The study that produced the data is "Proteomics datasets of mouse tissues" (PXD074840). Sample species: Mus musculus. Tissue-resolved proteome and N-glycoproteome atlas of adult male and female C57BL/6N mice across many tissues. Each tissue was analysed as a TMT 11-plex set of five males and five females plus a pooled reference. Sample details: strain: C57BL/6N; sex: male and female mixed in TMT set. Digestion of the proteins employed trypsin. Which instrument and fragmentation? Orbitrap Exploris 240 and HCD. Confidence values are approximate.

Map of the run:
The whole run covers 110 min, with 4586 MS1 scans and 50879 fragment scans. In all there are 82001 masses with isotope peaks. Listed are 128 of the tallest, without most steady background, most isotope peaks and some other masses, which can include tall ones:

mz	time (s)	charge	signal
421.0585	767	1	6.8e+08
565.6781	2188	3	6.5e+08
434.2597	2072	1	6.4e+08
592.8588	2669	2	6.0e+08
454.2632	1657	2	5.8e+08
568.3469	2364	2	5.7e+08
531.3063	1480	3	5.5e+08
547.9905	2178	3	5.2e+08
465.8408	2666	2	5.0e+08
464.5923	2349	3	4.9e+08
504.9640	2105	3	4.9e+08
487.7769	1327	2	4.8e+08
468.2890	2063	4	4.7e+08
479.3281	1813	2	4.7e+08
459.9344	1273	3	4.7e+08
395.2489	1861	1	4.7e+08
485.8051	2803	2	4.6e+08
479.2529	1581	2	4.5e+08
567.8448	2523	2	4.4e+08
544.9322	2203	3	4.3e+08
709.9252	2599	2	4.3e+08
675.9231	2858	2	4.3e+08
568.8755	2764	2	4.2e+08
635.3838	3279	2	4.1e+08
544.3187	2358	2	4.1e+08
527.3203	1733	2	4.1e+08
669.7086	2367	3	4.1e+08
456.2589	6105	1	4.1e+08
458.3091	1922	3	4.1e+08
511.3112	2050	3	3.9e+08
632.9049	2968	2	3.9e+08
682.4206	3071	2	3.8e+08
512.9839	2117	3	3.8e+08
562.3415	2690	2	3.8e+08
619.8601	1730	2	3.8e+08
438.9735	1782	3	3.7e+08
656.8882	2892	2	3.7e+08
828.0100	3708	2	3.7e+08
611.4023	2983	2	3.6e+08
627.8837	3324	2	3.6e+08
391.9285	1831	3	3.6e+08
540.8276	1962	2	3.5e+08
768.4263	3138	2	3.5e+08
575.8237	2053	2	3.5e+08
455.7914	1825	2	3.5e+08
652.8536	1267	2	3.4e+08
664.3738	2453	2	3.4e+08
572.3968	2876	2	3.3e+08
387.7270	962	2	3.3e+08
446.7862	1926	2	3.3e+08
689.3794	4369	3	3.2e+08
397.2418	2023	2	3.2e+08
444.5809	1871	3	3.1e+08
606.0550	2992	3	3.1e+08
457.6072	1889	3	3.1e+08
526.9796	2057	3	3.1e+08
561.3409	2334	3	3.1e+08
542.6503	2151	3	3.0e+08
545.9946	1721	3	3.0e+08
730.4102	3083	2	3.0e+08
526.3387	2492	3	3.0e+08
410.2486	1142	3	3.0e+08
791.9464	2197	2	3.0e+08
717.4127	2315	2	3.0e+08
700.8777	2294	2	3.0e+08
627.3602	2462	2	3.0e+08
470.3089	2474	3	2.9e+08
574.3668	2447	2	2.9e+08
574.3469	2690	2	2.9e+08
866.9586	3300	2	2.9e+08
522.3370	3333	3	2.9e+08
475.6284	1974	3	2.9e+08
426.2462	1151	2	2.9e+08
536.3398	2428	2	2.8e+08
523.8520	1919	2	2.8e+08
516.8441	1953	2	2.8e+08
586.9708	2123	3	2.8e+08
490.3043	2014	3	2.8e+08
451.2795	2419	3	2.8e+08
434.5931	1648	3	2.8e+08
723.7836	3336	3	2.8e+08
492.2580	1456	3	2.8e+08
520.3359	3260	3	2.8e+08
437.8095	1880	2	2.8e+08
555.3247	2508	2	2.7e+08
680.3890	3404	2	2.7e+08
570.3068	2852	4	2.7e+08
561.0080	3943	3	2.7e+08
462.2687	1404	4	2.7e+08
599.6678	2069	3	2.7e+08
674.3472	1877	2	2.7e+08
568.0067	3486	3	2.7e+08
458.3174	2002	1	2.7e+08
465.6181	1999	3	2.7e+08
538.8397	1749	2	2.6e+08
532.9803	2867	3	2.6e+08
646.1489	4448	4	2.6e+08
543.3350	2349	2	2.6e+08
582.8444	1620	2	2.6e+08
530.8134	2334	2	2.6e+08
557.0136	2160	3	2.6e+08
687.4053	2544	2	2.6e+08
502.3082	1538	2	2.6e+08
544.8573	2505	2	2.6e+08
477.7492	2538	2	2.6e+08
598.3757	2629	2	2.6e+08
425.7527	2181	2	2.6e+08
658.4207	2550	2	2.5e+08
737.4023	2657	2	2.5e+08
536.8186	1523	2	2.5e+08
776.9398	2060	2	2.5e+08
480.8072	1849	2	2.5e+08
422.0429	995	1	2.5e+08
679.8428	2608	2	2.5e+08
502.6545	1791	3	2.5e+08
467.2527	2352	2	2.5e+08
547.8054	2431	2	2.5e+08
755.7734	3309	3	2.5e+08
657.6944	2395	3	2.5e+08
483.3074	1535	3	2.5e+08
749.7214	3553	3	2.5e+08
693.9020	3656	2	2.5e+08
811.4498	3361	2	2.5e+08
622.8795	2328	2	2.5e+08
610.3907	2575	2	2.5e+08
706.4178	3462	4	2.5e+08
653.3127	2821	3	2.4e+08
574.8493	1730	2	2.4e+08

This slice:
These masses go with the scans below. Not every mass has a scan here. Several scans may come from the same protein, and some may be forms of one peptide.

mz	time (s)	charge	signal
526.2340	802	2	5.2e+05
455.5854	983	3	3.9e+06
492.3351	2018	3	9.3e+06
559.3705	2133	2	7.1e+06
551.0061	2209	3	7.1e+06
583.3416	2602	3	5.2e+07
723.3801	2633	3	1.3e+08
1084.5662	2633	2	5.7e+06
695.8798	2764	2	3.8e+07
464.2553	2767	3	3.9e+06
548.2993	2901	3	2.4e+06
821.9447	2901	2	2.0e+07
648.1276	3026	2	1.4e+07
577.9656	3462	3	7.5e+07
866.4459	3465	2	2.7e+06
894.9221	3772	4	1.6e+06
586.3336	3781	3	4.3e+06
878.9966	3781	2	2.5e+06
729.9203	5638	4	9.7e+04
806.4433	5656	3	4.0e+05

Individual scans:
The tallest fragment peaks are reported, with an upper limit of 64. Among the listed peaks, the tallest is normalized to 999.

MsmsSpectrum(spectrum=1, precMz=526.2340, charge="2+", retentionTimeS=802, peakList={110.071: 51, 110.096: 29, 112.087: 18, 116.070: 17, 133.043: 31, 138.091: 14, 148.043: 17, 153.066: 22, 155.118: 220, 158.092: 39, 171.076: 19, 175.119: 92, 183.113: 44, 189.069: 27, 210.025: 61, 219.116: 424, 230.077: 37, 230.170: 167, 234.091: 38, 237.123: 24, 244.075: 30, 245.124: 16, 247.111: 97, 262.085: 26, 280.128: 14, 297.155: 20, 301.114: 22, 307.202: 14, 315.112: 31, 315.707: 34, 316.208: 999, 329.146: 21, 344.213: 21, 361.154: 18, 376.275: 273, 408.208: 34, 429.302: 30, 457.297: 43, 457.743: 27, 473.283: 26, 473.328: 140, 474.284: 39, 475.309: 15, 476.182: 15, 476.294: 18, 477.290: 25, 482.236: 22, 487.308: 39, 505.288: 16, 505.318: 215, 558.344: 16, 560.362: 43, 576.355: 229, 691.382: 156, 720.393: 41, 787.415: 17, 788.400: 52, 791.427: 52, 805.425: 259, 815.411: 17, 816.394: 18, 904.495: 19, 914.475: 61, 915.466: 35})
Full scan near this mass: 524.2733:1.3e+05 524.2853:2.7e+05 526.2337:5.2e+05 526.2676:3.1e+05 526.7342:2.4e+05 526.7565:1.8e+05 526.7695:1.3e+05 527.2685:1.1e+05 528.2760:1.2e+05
Putative peptide: no peptide assigned

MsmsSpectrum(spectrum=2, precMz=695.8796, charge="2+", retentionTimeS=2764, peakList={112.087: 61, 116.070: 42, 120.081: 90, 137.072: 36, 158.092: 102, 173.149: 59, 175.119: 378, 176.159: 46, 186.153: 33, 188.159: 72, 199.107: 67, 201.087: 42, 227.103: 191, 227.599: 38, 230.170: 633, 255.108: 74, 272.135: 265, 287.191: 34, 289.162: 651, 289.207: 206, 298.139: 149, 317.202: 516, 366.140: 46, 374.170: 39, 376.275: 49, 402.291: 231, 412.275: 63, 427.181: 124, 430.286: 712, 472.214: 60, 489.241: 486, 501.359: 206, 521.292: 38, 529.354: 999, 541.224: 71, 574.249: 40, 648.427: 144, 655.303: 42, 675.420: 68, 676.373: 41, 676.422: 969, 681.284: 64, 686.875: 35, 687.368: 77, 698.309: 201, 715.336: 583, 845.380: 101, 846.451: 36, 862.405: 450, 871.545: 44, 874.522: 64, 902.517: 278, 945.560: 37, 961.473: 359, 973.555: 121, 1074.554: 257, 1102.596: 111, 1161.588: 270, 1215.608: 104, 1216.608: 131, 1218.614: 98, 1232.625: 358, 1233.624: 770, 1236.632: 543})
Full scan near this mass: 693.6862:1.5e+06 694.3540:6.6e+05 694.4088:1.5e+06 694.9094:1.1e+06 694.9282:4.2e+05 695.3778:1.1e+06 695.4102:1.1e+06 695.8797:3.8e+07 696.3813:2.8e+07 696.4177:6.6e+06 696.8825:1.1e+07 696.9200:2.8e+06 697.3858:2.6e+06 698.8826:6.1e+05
Putative peptide: [+229.1629]-SLVFPEAENR 0.99
From: Ornithine transcarbamylase, mitochondrial (Otc, P11725)
What each peak is: 112.09 (imm(R-NH3)); 120.08 (imm(F)); 158.09 (y1-NH3); 175.12 (y1); 199.11 (int PE-CO); 201.09 (int EA); 227.10 (int PE); 230.17 (tag ion); 272.14 (y2-NH3); 289.16 (y2); 289.21 (a1); 298.14 (int PEA); 317.20 (b1); 374.17 (int FPE); 402.29 (a2); 412.28 (b2-H2O); 427.18 (int PEAE); 430.29 (b2); 472.21 (y4-NH3); 489.24 (y4); 501.36 (a3); 529.35 (b3); 541.22 (int PEAEN); 648.43 (a4); 676.42 (b4); 686.88 (precursor-H2O²⁺); 687.37 (precursor-NH3²⁺); 698.31 (y6-NH3); 715.34 (y6); 845.38 (y7-NH3); 862.41 (y7); 874.52 (a6); 902.52 (b6); 945.56 (a7); 961.47 (y8); 973.56 (b7); 1074.55 (y9); 1102.60 (b8)
Looks chimeric with: [+229.1629]-GSFPVEAVK[+229.1629], charge 2, m/z 696.42; its peaks: 376.28 (y1); 521.29 (b3); 675.42 (y4); 846.45 (b6); 871.55 (y6)

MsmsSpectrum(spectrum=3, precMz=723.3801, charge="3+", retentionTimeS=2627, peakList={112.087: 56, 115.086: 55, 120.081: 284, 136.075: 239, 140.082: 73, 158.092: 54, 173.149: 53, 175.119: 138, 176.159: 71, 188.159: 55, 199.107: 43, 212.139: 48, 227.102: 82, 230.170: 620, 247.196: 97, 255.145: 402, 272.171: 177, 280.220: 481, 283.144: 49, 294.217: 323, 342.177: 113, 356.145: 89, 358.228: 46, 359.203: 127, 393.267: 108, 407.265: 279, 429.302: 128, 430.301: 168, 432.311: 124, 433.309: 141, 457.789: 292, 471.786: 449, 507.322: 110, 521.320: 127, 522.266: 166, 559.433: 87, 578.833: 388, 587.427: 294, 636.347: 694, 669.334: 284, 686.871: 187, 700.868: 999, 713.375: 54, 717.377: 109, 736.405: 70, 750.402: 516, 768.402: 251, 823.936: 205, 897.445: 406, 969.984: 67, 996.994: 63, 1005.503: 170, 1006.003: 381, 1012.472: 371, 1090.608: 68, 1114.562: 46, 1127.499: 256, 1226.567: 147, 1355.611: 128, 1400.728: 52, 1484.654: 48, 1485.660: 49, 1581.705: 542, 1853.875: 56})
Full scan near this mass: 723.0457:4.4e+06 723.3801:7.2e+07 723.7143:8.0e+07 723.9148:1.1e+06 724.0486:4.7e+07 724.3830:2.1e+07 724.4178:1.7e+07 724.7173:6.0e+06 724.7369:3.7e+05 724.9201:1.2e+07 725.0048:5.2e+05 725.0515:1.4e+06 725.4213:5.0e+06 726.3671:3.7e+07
Putative peptide: [+229.1629]-K[+229.1629]PEEVDDEVFYSPR 0.99
From: Ornithine transcarbamylase, mitochondrial (Otc, P11725)
What each peak is: 112.09 (imm(R-NH3)); 120.08 (imm(F)); 136.08 (imm(Y)); 158.09 (y1-NH3); 175.12 (y1); 199.11 (int PE-CO); 227.10 (int PE); 230.17 (tag ion); 255.15 (y2-NH3); 272.17 (y2); 294.22 (b1²⁺); 342.18 (y3-NH3); 356.15 (int PEE); 359.20 (y3); 407.27 (b3²⁺); 471.79 (b4²⁺); 521.32 (b5²⁺); 522.27 (y4); 559.43 (a1); 578.83 (b6²⁺); 587.43 (b1); 636.35 (b7²⁺); 669.33 (y5); 700.87 (b8²⁺); 717.38 (precursor-H2O³⁺); 750.40 (b9²⁺); 768.40 (y6); 823.94 (b10²⁺); 897.45 (y7); 1012.47 (y8); 1127.50 (y9); 1226.57 (y10); 1355.61 (y11); 1400.73 (b8); 1484.65 (y12); 1485.66 (y12 isotope); 1581.71 (y13)

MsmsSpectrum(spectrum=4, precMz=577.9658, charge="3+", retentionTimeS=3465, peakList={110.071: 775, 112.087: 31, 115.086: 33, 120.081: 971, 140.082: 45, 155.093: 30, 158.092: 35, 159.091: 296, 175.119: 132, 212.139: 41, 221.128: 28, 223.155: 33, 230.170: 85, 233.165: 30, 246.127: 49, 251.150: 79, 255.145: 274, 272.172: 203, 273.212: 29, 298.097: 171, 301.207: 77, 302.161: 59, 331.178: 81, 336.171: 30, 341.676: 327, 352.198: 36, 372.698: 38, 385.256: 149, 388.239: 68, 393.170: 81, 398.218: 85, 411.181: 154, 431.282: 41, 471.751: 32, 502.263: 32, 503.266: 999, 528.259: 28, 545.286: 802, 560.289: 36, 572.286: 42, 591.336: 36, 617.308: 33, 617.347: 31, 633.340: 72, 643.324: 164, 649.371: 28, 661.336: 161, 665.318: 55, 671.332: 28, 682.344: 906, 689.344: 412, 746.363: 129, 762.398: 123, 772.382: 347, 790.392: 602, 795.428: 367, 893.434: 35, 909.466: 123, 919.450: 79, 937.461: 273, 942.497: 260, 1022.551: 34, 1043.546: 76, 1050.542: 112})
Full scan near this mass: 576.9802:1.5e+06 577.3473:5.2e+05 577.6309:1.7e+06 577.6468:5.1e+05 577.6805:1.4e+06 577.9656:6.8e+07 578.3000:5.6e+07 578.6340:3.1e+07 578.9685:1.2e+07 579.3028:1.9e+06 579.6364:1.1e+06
Putative peptide: [+229.1629]-ASDWTFLHC[+57.0215]LPR 0.99
From: Ornithine transcarbamylase, mitochondrial (Otc, P11725)
What each peak is: 110.07 (imm(H)); 112.09 (imm(R-NH3)); 120.08 (imm(F)); 158.09 (y1-NH3); 159.09 (imm(W)); 175.12 (y1); 223.16 (int LH-CO); 230.17 (tag ion); 251.15 (int LH); 255.15 (y2-NH3); 272.17 (y2); 273.21 (a1); 298.10 (int HC[+57.0215]); 301.21 (b1); 341.68 (y5²⁺); 385.26 (y3); 388.24 (b2); 398.22 (y6²⁺); 411.18 (int LHC[+57.0215]); 471.75 (y7²⁺); 503.27 (b3); 528.26 (y4-NH3); 545.29 (y4); 572.29 (precursor-NH3³⁺); 665.32 (y5-NH3); 671.33 (b4-H2O); 682.34 (y5); 689.34 (b4); 762.40 (a5); 772.38 (b5-H2O); 790.39 (b5); 795.43 (y6); 909.47 (a6); 919.45 (b6-H2O); 937.46 (b6); 942.50 (y7); 1022.55 (a7); 1043.55 (y8); 1050.54 (b7)

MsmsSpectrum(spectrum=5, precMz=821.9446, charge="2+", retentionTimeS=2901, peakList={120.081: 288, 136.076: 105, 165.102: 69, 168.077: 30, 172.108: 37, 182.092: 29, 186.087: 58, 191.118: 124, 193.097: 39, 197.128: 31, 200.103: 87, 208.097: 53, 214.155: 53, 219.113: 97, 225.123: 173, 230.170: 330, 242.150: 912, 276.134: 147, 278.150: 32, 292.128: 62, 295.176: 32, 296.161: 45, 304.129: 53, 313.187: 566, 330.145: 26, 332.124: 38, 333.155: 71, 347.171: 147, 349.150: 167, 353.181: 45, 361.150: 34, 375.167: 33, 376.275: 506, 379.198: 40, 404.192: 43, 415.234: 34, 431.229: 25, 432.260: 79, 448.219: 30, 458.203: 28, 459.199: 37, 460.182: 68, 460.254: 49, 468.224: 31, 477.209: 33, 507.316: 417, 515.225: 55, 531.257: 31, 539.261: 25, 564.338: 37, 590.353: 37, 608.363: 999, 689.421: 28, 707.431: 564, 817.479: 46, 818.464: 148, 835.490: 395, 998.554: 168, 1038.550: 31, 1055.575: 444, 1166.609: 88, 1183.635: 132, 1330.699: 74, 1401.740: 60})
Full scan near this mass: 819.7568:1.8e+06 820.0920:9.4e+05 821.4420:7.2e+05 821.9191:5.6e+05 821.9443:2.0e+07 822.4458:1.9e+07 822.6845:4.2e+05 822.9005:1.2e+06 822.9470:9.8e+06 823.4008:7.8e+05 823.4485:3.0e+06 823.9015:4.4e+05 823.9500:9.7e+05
Putative peptide: LQAFQGYQVTMK[+229.1629] 0.99
From: Ornithine transcarbamylase, mitochondrial (Otc, P11725)
What each peak is: 120.08 (imm(F)); 136.08 (imm(Y)); 172.11 (int QA-CO); 186.09 (int QG); 191.12 (int AF-CO); 200.10 (int QA); 214.16 (a2); 219.11 (int AF); 225.12 (b2-NH3); 230.17 (tag ion); 242.15 (b2); 276.13 (int FQ); 292.13 (int YQ); 295.18 (b3-H2O); 296.16 (b3-NH3); 313.19 (b3); 333.16 (int FQG); 347.17 (int QAF); 349.15 (int QGY); 376.28 (y1); 404.19 (int AFQG); 432.26 (a4); 448.22 (int GYQV); 460.25 (b4); 477.21 (int QGYQ); 507.32 (y2); 590.35 (y3-H2O); 608.36 (y3); 689.42 (y4-H2O); 707.43 (y4); 817.48 (y5-H2O); 818.46 (y5-NH3); 835.49 (y5); 998.55 (y6); 1038.55 (y7-NH3); 1055.58 (y7); 1166.61 (y8-NH3); 1183.64 (y8); 1330.70 (y9); 1401.74 (y10)

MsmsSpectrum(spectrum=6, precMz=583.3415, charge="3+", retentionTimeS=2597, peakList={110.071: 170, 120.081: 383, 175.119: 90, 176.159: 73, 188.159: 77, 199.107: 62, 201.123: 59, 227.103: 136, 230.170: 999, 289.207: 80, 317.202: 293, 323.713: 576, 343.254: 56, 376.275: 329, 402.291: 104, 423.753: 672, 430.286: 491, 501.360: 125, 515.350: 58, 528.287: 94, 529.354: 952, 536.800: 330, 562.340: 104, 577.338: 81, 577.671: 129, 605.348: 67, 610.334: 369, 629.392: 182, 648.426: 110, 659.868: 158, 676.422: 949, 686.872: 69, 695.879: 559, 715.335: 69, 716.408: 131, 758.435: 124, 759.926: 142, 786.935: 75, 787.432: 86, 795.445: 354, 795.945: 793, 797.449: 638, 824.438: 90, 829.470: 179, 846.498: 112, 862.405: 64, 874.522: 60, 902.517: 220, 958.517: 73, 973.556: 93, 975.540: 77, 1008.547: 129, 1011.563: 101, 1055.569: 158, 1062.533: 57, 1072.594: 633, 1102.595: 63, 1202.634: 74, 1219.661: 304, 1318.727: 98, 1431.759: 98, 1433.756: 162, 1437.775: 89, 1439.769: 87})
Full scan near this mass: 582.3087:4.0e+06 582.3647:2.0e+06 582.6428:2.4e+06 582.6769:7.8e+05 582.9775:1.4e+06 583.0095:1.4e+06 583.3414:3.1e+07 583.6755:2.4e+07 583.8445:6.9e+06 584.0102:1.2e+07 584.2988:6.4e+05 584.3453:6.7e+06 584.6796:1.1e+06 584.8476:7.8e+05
Against scan 2, this peptide measures about 357.26 Da heavier. The peaks in common include scan 2's b1, b2, b3, b4, b6, b7 and b8. Shifted by that mass: scan 2's y4 to 846.50 (y5 here), y6 to 1072.59 (y7 here), y7 to 1219.66 (y8 here), y8 to 1318.73 (y9 here).
Putative peptide: [+229.1629]-SLVFPEAENRK[+229.1629] 0.99
From: Ornithine transcarbamylase, mitochondrial (Otc, P11725)
What each peak is: 120.08 (imm(F)); 199.11 (int PE-CO); 227.10 (int PE); 230.17 (tag ion); 289.21 (a1); 317.20 (b1); 323.71 (y3²⁺); 376.28 (y1); 402.29 (a2); 423.75 (y5²⁺); 430.29 (b2); 501.36 (a3); 515.35 (y2-NH3); 528.29 (y7-NH3²⁺); 529.35 (b3); 536.80 (y7²⁺); 577.34 (precursor-H2O³⁺); 577.67 (precursor-NH3³⁺); 610.33 (y8²⁺); 629.39 (y3-NH3); 648.43 (a4); 659.87 (y9²⁺); 676.42 (b4); 686.87 (b10²⁺); 716.41 (y10²⁺); 758.44 (y4-NH3); 829.47 (y5-NH3); 846.50 (y5); 874.52 (a6); 902.52 (b6); 958.52 (y6-NH3); 973.56 (b7); 975.54 (y6); 1055.57 (y7-NH3); 1072.59 (y7); 1102.60 (b8); 1202.63 (y8-NH3); 1219.66 (y8); 1318.73 (y9)

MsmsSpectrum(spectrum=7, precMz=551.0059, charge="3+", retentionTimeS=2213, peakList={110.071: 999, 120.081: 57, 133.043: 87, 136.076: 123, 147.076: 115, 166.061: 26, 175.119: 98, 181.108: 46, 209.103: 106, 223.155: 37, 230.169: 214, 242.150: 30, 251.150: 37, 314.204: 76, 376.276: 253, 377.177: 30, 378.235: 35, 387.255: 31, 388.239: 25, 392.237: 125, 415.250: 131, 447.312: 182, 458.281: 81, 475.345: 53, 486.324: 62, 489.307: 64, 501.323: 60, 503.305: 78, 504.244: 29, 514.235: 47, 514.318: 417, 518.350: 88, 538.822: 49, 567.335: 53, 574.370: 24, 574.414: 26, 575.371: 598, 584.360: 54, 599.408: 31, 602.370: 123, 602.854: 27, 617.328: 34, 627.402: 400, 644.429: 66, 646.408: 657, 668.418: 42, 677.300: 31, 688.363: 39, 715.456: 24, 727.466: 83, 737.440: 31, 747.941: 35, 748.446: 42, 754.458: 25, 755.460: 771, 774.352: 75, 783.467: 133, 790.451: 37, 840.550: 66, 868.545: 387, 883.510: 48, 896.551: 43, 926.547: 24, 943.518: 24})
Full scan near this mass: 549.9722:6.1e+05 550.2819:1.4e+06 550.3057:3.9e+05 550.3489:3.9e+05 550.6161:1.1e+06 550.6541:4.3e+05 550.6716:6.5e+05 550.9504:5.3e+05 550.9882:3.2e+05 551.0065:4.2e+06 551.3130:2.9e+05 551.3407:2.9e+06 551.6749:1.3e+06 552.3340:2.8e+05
Putative peptide: [+229.1629]-GQVLQLHAGAAK[+229.1629] 0.99
From: Peroxisomal 2,4-dienoyl-CoA reductase [(3E)-enoyl-CoA-producing] (Decr2, Q9WV68)
What each peak is: 110.07 (imm(H)); 181.11 (int HA-CO); 209.10 (int HA); 223.16 (int LH-CO); 230.17 (tag ion); 242.15 (int LQ); 251.15 (int LH); 376.28 (y1); 387.26 (a2); 392.24 (y6²⁺); 415.25 (b2); 447.31 (y2); 486.32 (a3); 501.32 (y3-NH3); 503.31 (b7²⁺); 514.32 (b3); 518.35 (y3); 538.82 (b8²⁺); 567.34 (b9²⁺); 575.37 (y4); 599.41 (a4); 602.85 (b10²⁺); 627.40 (b4); 646.41 (y5); 727.47 (a5); 755.46 (b5); 783.47 (y6); 840.55 (a6); 868.55 (b6); 896.55 (y7)

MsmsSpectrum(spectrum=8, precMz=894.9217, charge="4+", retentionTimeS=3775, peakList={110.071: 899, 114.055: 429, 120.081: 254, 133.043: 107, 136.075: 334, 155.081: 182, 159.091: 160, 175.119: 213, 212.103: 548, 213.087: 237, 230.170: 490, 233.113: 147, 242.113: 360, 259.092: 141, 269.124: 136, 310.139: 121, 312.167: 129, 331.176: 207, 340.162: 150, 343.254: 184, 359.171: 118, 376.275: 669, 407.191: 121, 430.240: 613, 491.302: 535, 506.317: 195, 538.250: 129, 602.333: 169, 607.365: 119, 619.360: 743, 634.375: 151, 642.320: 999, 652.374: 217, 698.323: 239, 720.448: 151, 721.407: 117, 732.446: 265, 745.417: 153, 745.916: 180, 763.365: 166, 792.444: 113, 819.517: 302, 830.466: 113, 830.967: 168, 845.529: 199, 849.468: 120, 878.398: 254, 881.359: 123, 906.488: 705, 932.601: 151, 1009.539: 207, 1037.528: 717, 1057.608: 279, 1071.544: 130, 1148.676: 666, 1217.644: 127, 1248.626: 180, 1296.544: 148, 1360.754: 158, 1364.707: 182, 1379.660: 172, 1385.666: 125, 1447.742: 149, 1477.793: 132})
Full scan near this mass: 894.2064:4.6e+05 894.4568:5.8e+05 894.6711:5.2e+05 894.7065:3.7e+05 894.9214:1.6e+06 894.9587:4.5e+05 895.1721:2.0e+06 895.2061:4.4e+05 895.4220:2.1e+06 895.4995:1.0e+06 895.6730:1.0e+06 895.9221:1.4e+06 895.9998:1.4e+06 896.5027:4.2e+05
Putative peptide: [+42.0106]-AQPPPDVEGDDC[+57.0215]LPEYHHLFC[+57.0215]PDLLQDK[+229.1629] 0.90
From: Peroxisomal 2,4-dienoyl-CoA reductase [(3E)-enoyl-CoA-producing] (Decr2, Q9WV68)
What each peak is: 110.07 (imm(H)); 114.06 (b1); 120.08 (imm(F)); 133.04 (imm(C(cam))); 136.08 (imm(Y)); 230.17 (tag ion); 242.11 (b2); 310.14 (int PPD); 376.28 (y1); 407.19 (int PPPD); 491.30 (y2); 538.25 (int PPDVE); 602.33 (y3-NH3); 619.36 (y3); 732.45 (y4); 845.53 (y5); 1057.61 (y7); 1217.64 (y8); 1364.71 (y9); 1477.79 (y10)
Looks chimeric with: [+229.1629]-LYTLVLTDPDAPSR, charge 2, m/z 895.50; its peaks: 175.12 (y1); 430.24 (y4); 506.32 (b2); 607.37 (b3); 642.32 (y6); 720.45 (b4); 819.52 (b5); 932.60 (b6); 1148.68 (b8); 1360.75 (b10); 1447.74 (y13)

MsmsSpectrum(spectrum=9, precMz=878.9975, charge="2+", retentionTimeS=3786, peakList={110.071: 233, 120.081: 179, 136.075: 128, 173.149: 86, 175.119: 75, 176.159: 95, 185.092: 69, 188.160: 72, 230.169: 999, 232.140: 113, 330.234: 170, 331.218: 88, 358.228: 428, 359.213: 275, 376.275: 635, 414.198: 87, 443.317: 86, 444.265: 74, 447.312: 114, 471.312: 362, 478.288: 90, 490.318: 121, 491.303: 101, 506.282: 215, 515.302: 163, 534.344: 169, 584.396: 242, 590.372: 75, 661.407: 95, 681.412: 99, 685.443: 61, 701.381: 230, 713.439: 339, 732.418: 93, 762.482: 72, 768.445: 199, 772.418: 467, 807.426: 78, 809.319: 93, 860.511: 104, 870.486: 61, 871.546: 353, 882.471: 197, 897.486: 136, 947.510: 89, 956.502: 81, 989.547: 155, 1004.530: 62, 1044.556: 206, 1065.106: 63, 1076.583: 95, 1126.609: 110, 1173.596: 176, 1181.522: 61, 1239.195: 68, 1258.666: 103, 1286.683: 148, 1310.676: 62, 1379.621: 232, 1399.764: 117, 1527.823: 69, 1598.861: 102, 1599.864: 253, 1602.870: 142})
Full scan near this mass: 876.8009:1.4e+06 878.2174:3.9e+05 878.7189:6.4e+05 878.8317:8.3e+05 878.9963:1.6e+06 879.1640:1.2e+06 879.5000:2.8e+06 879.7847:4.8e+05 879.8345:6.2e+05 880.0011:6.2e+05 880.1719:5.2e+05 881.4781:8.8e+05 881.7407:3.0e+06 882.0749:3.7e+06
Putative peptide: [+229.1629]-QLLEFESFSAK[+229.1629] 0.99
From: Peroxisomal 2,4-dienoyl-CoA reductase [(3E)-enoyl-CoA-producing] (Decr2, Q9WV68)
What each peak is: 120.08 (imm(F)); 230.17 (tag ion); 330.23 (a1); 358.23 (b1); 376.28 (y1); 443.32 (a2); 447.31 (y2); 471.31 (b2); 534.34 (y3); 584.40 (b3); 681.41 (y4); 685.44 (a4); 713.44 (b4); 768.45 (y5); 860.51 (b5); 870.49 (precursor-NH3²⁺); 897.49 (y6); 989.55 (b6); 1044.56 (y7); 1076.58 (b7); 1173.60 (y8); 1286.68 (y9); 1310.68 (b9); 1399.76 (y10)
Looks chimeric with: [+229.1629]-EFPGFLENQK[+229.1629]DPLAVDK[+229.1629], charge 3, m/z 878.83; its peaks: 491.30 (y2); 506.28 (b2); 590.37 (y3); 661.41 (y4); 807.43 (b5); 871.55 (y6)

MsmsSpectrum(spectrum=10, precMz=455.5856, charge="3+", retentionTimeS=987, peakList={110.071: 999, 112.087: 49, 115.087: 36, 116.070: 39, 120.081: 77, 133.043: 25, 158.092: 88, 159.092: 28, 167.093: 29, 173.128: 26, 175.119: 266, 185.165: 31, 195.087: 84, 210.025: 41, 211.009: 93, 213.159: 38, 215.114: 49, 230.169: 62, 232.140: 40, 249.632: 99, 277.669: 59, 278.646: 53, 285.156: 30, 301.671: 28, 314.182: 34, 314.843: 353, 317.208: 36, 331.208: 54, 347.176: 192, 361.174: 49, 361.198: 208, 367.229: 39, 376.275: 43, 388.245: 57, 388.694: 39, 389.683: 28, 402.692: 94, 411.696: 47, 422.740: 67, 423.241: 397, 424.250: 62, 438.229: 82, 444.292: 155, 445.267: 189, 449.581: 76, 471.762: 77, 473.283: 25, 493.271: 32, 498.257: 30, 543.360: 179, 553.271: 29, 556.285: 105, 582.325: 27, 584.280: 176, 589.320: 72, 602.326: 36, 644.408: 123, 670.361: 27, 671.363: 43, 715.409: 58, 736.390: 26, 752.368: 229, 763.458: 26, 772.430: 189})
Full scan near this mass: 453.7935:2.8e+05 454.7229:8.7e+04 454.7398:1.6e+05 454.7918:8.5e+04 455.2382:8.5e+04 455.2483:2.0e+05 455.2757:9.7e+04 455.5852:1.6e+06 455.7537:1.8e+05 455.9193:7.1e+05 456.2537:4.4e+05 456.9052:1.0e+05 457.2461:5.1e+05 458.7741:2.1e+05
Putative peptide: [+229.1629]-HGC[+57.0215]HTVIVGR 0.99
From: Peroxisomal 2,4-dienoyl-CoA reductase [(3E)-enoyl-CoA-producing] (Decr2, Q9WV68)
What each peak is: 110.07 (imm(H)); 112.09 (imm(R-NH3)); 133.04 (imm(C(cam))); 158.09 (y1-NH3); 175.12 (y1); 185.17 (int VI-CO); 213.16 (int VI); 215.11 (y2-NH3); 230.17 (tag ion); 232.14 (y2); 314.18 (y3-NH3); 331.21 (y3); 361.17 (b4²⁺); 367.23 (b1); 402.69 (b5-H2O²⁺); 411.70 (b5²⁺); 424.25 (b2); 444.29 (y4); 449.58 (precursor-H2O³⁺); 543.36 (y5); 556.29 (a3); 584.28 (b3); 644.41 (y6); 763.46 (y7-H2O)

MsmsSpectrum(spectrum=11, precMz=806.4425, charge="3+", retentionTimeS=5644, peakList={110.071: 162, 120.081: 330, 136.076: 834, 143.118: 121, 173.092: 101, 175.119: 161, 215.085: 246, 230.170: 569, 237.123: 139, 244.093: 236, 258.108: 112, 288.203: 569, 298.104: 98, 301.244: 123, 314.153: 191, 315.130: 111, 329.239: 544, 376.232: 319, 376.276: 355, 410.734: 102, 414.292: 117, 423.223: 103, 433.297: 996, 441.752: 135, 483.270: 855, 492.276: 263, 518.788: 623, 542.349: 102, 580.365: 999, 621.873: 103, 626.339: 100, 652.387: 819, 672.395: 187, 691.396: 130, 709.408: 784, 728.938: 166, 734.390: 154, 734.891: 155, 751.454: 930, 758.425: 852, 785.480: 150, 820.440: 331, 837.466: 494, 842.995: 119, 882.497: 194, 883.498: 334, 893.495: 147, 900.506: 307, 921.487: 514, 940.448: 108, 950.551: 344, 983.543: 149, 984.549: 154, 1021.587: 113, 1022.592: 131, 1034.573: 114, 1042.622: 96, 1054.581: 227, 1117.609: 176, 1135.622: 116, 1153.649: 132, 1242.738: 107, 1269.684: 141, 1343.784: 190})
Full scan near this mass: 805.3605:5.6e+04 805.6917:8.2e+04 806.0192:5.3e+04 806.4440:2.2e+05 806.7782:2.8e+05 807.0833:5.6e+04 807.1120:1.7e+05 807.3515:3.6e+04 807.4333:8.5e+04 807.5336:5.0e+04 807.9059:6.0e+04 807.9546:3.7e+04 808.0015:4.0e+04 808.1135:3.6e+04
Putative peptide: [+229.1629]-VPPEVMTAVDQALQEFGK[+229.1629] 0.99
From: Peroxisomal 2,4-dienoyl-CoA reductase [(3E)-enoyl-CoA-producing] (Decr2, Q9WV68)
What each peak is: 120.08 (imm(F)); 173.09 (int TA); 230.17 (tag ion); 244.09 (int DQ); 258.11 (int QE); 301.24 (a1); 315.13 (int DQA); 329.24 (b1); 376.28 (y1); 423.22 (int PPEV); 433.30 (y2); 580.37 (y3); 652.39 (b4); 691.40 (y4-H2O); 709.41 (y4); 751.45 (b5); 820.44 (y5-NH3); 837.47 (y5); 882.50 (b6); 950.55 (y6); 983.54 (b7); 984.55 (b7 isotope); 1021.59 (y7); 1022.59 (y7 isotope); 1054.58 (b8); 1153.65 (b9)

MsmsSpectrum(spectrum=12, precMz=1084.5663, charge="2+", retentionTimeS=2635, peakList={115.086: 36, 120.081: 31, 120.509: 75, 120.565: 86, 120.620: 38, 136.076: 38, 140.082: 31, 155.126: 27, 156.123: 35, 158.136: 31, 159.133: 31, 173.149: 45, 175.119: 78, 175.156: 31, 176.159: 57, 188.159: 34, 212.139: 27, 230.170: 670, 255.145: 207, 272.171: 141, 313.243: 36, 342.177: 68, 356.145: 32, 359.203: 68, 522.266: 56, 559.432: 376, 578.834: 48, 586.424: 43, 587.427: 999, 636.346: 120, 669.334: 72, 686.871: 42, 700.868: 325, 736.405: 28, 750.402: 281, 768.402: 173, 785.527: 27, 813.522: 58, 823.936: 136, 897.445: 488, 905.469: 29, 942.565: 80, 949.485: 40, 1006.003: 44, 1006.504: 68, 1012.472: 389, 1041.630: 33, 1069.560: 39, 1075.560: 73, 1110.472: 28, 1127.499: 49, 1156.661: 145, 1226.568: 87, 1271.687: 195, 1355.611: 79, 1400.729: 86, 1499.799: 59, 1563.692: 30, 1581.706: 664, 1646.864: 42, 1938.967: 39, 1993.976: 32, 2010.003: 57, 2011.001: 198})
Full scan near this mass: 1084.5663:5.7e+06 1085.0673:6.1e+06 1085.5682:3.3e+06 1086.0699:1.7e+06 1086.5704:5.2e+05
Same neutral mass as scan 3, in a different charge state and at about the same time. Recurring here: that scan's y5, y6, y7, y8, y9, y10, y11 and y13.
Putative peptide: [+229.1629]-K[+229.1629]PEEVDDEVFYSPR 0.99
From: Ornithine transcarbamylase, mitochondrial (Otc, P11725)
What each peak is: 120.08 (imm(F)); 136.08 (imm(Y)); 175.12 (y1); 230.17 (tag ion); 255.15 (y2-NH3); 272.17 (y2); 342.18 (y3-NH3); 356.15 (int PEE); 359.20 (y3); 522.27 (y4); 559.43 (a1); 587.43 (b1); 636.35 (b7²⁺); 669.33 (y5); 700.87 (b8²⁺); 750.40 (b9²⁺); 768.40 (y6); 785.53 (a3); 813.52 (b3); 823.94 (b10²⁺); 897.45 (y7); 905.47 (b11²⁺); 942.57 (b4); 1012.47 (y8); 1041.63 (b5); 1075.56 (precursor-H2O²⁺); 1110.47 (y9-NH3); 1127.50 (y9); 1156.66 (b6); 1226.57 (y10); 1271.69 (b7); 1355.61 (y11); 1400.73 (b8); 1499.80 (b9); 1563.69 (y13-H2O); 1581.71 (y13); 1646.86 (b10)

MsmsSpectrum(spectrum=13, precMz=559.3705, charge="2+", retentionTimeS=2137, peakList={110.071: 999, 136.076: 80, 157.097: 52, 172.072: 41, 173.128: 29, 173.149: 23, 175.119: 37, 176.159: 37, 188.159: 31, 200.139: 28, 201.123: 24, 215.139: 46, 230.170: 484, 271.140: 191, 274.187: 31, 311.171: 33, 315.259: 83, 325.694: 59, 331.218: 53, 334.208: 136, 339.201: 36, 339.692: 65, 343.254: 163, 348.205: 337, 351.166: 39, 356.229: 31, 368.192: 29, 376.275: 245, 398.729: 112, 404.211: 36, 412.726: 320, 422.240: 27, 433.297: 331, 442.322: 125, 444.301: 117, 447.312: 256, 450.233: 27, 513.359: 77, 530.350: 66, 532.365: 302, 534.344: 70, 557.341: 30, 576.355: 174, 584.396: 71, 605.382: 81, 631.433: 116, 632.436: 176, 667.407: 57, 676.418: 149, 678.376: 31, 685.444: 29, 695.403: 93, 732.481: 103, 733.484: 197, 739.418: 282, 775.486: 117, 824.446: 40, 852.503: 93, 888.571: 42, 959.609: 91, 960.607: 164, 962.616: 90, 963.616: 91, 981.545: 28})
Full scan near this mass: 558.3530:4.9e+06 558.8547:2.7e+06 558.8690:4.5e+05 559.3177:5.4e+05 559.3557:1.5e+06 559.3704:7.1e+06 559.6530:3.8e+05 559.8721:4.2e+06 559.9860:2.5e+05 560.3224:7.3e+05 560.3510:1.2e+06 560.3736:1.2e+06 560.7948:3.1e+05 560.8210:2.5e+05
Putative peptide: [+229.1629]-LVAATGK[+229.1629] 0.99
From: Peroxisomal 2,4-dienoyl-CoA reductase [(3E)-enoyl-CoA-producing] (Decr2, Q9WV68)
What each peak is: 230.17 (tag ion); 315.26 (a1); 343.25 (b1); 376.28 (y1); 433.30 (y2); 442.32 (b2); 513.36 (b3); 534.34 (y3); 584.40 (b4); 605.38 (y4); 676.42 (y5); 685.44 (b5); 775.49 (y6)

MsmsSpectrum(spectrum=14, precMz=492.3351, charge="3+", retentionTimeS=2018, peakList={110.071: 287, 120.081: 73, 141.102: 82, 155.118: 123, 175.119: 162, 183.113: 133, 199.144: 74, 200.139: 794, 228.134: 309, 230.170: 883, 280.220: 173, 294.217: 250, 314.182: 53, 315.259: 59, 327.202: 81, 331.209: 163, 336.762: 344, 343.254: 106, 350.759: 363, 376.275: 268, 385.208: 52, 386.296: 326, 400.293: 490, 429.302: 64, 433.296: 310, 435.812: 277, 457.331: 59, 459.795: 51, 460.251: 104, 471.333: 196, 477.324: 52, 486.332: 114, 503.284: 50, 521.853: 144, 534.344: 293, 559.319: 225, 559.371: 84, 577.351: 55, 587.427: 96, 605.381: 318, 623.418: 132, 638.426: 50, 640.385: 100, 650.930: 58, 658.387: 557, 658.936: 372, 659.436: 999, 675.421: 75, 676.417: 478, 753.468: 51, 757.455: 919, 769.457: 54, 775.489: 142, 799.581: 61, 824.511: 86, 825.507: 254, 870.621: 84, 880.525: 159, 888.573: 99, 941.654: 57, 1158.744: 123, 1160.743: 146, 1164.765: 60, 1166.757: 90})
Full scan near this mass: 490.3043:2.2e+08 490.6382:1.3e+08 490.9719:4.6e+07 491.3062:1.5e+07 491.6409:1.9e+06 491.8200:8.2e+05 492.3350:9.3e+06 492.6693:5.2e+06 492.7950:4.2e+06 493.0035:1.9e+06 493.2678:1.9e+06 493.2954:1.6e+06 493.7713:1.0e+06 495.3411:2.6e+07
Relative to scan 13, this peptide measures about 357.26 Da heavier. Shared peaks include scan 13's y1, y2, y3, y4, y5 and y6. Shifted by that mass: that scan's b2 to 799.58 (b3 here), b3 to 870.62 (b4 here), b4 to 941.65 (b5 here).
Putative peptide: [+229.1629]-K[+229.1629]LVAATGK[+229.1629] 0.99
From: Peroxisomal 2,4-dienoyl-CoA reductase [(3E)-enoyl-CoA-producing] (Decr2, Q9WV68)
What each peak is: 230.17 (tag ion); 294.22 (b1²⁺); 350.76 (b2²⁺); 376.28 (y1); 400.29 (b3²⁺); 433.30 (y2); 435.81 (b4²⁺); 471.33 (b5²⁺); 486.33 (precursor-H2O³⁺); 521.85 (b6²⁺); 534.34 (y3); 587.43 (b1); 605.38 (y4); 676.42 (y5); 775.49 (y6); 799.58 (b3); 870.62 (b4); 888.57 (y7); 941.65 (b5)

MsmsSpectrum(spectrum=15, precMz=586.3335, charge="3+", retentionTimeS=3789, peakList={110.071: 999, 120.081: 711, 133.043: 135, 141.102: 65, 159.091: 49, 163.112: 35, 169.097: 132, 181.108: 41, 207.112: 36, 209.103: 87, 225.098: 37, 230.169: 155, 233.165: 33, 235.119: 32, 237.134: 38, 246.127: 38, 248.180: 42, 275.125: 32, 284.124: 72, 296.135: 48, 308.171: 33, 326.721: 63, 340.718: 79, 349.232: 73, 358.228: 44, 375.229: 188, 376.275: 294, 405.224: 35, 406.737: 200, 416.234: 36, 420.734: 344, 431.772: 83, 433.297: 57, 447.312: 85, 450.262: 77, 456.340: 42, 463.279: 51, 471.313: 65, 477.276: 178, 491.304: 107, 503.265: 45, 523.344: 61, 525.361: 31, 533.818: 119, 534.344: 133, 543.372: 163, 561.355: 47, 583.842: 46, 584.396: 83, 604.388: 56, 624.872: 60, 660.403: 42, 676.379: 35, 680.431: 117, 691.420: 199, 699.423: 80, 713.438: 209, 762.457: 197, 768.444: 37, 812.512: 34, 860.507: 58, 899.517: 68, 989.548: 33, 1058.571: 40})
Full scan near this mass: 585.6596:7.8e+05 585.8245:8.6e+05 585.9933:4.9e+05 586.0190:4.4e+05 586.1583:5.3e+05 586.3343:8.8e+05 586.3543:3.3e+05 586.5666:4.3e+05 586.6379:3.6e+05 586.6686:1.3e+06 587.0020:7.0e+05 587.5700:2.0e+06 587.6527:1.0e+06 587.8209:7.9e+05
Same neutral mass as scan 9, at another charge and at about the same time. The peaks in common include scan 9's b3, b4, b5, b6, y1, y2, y3 and y5.
Putative peptide: [+229.1629]-QLLEFESFSAK[+229.1629] 0.99
From: Peroxisomal 2,4-dienoyl-CoA reductase [(3E)-enoyl-CoA-producing] (Decr2, Q9WV68)
What each peak is: 120.08 (imm(F)); 230.17 (tag ion); 358.23 (b1); 376.28 (y1); 447.31 (y2); 471.31 (b2); 534.34 (y3); 584.40 (b3); 713.44 (b4); 768.44 (y5); 860.51 (b5); 989.55 (b6); 1058.57 (b7-H2O)
Looks chimeric with: [+229.1629]-LLSHC[+57.0215]LLVTLASHHPADFTPAVHASLDK[+229.1629], charge 6, m/z 585.66; its peaks: 456.34 (b2); 491.30 (y2); 543.37 (b3); 604.39 (y3); 680.43 (b4); 691.42 (y4); 762.46 (y5); 899.52 (y6)

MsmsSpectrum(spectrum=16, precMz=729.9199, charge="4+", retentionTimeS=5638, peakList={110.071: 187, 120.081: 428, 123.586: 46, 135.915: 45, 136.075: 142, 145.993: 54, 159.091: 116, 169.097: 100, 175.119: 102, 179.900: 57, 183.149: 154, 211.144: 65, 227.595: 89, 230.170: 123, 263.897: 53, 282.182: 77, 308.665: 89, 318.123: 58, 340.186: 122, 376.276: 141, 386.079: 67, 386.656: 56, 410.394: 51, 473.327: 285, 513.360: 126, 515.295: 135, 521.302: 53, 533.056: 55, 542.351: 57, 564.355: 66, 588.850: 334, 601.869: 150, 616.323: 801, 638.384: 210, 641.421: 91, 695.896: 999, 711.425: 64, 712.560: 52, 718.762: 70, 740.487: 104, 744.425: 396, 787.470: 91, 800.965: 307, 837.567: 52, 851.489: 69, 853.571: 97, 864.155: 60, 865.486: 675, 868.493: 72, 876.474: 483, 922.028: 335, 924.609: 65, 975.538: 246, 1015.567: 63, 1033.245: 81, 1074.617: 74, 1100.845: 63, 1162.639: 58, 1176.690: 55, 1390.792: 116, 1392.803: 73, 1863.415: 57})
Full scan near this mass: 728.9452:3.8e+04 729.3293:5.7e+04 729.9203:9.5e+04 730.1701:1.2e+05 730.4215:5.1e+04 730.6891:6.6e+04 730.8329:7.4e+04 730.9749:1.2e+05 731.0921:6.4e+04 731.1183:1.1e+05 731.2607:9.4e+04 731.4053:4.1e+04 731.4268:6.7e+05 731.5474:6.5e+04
Putative peptide: [+229.1629]-AQLVVIAHDVDPIELVVFLPALC[+57.0215]R 0.99
From: Large ribosomal subunit protein eL8 (Rpl7a, P12970)
What each peak is: 110.07 (imm(H)); 120.08 (imm(F)); 169.10 (int PA); 175.12 (y1); 183.15 (int PI-CO); 211.14 (int PI); 230.17 (tag ion); 282.18 (int LPA); 308.67 (y5²⁺); 318.12 (y2-NH3); 340.19 (int PIE); 542.35 (b3); 588.85 (b9²⁺); 616.32 (y5); 638.38 (b10²⁺); 641.42 (b4); 695.90 (b11²⁺); 740.49 (b5); 744.43 (b12²⁺); 800.97 (b13²⁺); 853.57 (b6); 865.49 (b14²⁺); 876.47 (y7); 922.03 (b15²⁺); 924.61 (b7); 975.54 (y8); 1074.62 (y9); 1176.69 (b9); 1390.79 (b11)

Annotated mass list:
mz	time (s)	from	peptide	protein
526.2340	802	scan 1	no label	-
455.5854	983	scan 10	[+229.1629]-HGC[+57.0215]HTVIVGR	Decr2
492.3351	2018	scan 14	[+229.1629]-K[+229.1629]LVAATGK[+229.1629]	Decr2
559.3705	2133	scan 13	[+229.1629]-LVAATGK[+229.1629]	Decr2
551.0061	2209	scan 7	[+229.1629]-GQVLQLHAGAAK[+229.1629]	Decr2
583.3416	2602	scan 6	[+229.1629]-SLVFPEAENRK[+229.1629]	Otc
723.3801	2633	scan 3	[+229.1629]-K[+229.1629]PEEVDDEVFYSPR	Otc
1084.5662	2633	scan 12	[+229.1629]-K[+229.1629]PEEVDDEVFYSPR	Otc
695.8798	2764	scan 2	[+229.1629]-SLVFPEAENR	Otc
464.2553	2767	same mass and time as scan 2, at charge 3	[+229.1629]-SLVFPEAENR	Otc
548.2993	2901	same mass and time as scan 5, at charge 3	LQAFQGYQVTMK[+229.1629]	Otc
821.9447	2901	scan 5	LQAFQGYQVTMK[+229.1629]	Otc
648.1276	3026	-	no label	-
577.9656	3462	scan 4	[+229.1629]-ASDWTFLHC[+57.0215]LPR	Otc
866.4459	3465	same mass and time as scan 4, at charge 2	[+229.1629]-ASDWTFLHC[+57.0215]LPR	Otc
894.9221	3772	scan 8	[+42.0106]-AQPPPDVEGDDC[+57.0215]LPEYHHLFC[+57.0215]PDLLQDK[+229.1629]	Decr2
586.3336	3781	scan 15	[+229.1629]-QLLEFESFSAK[+229.1629]	Decr2
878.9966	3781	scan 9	[+229.1629]-QLLEFESFSAK[+229.1629]	Decr2
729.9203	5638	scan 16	[+229.1629]-AQLVVIAHDVDPIELVVFLPALC[+57.0215]R	Rpl7a
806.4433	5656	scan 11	[+229.1629]-VPPEVMTAVDQALQEFGK[+229.1629]	Decr2

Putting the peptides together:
- Scans 2, 3, 4, 5, 6 and 12: 5 peptides of Ornithine transcarbamylase, mitochondrial (Otc, P11725). These scans cover residues 278-289 and 295-331 of its 354 residues.
- Scans 7, 8, 9, 10, 11, 13, 14 and 15: 7 peptides of Peroxisomal 2,4-dienoyl-CoA reductase [(3E)-enoyl-CoA-producing] (Decr2, Q9WV68). These scans cover residues 2-29, 51-60, 71-78, 89-106, 171-182 and 281-291 of its 292 residues.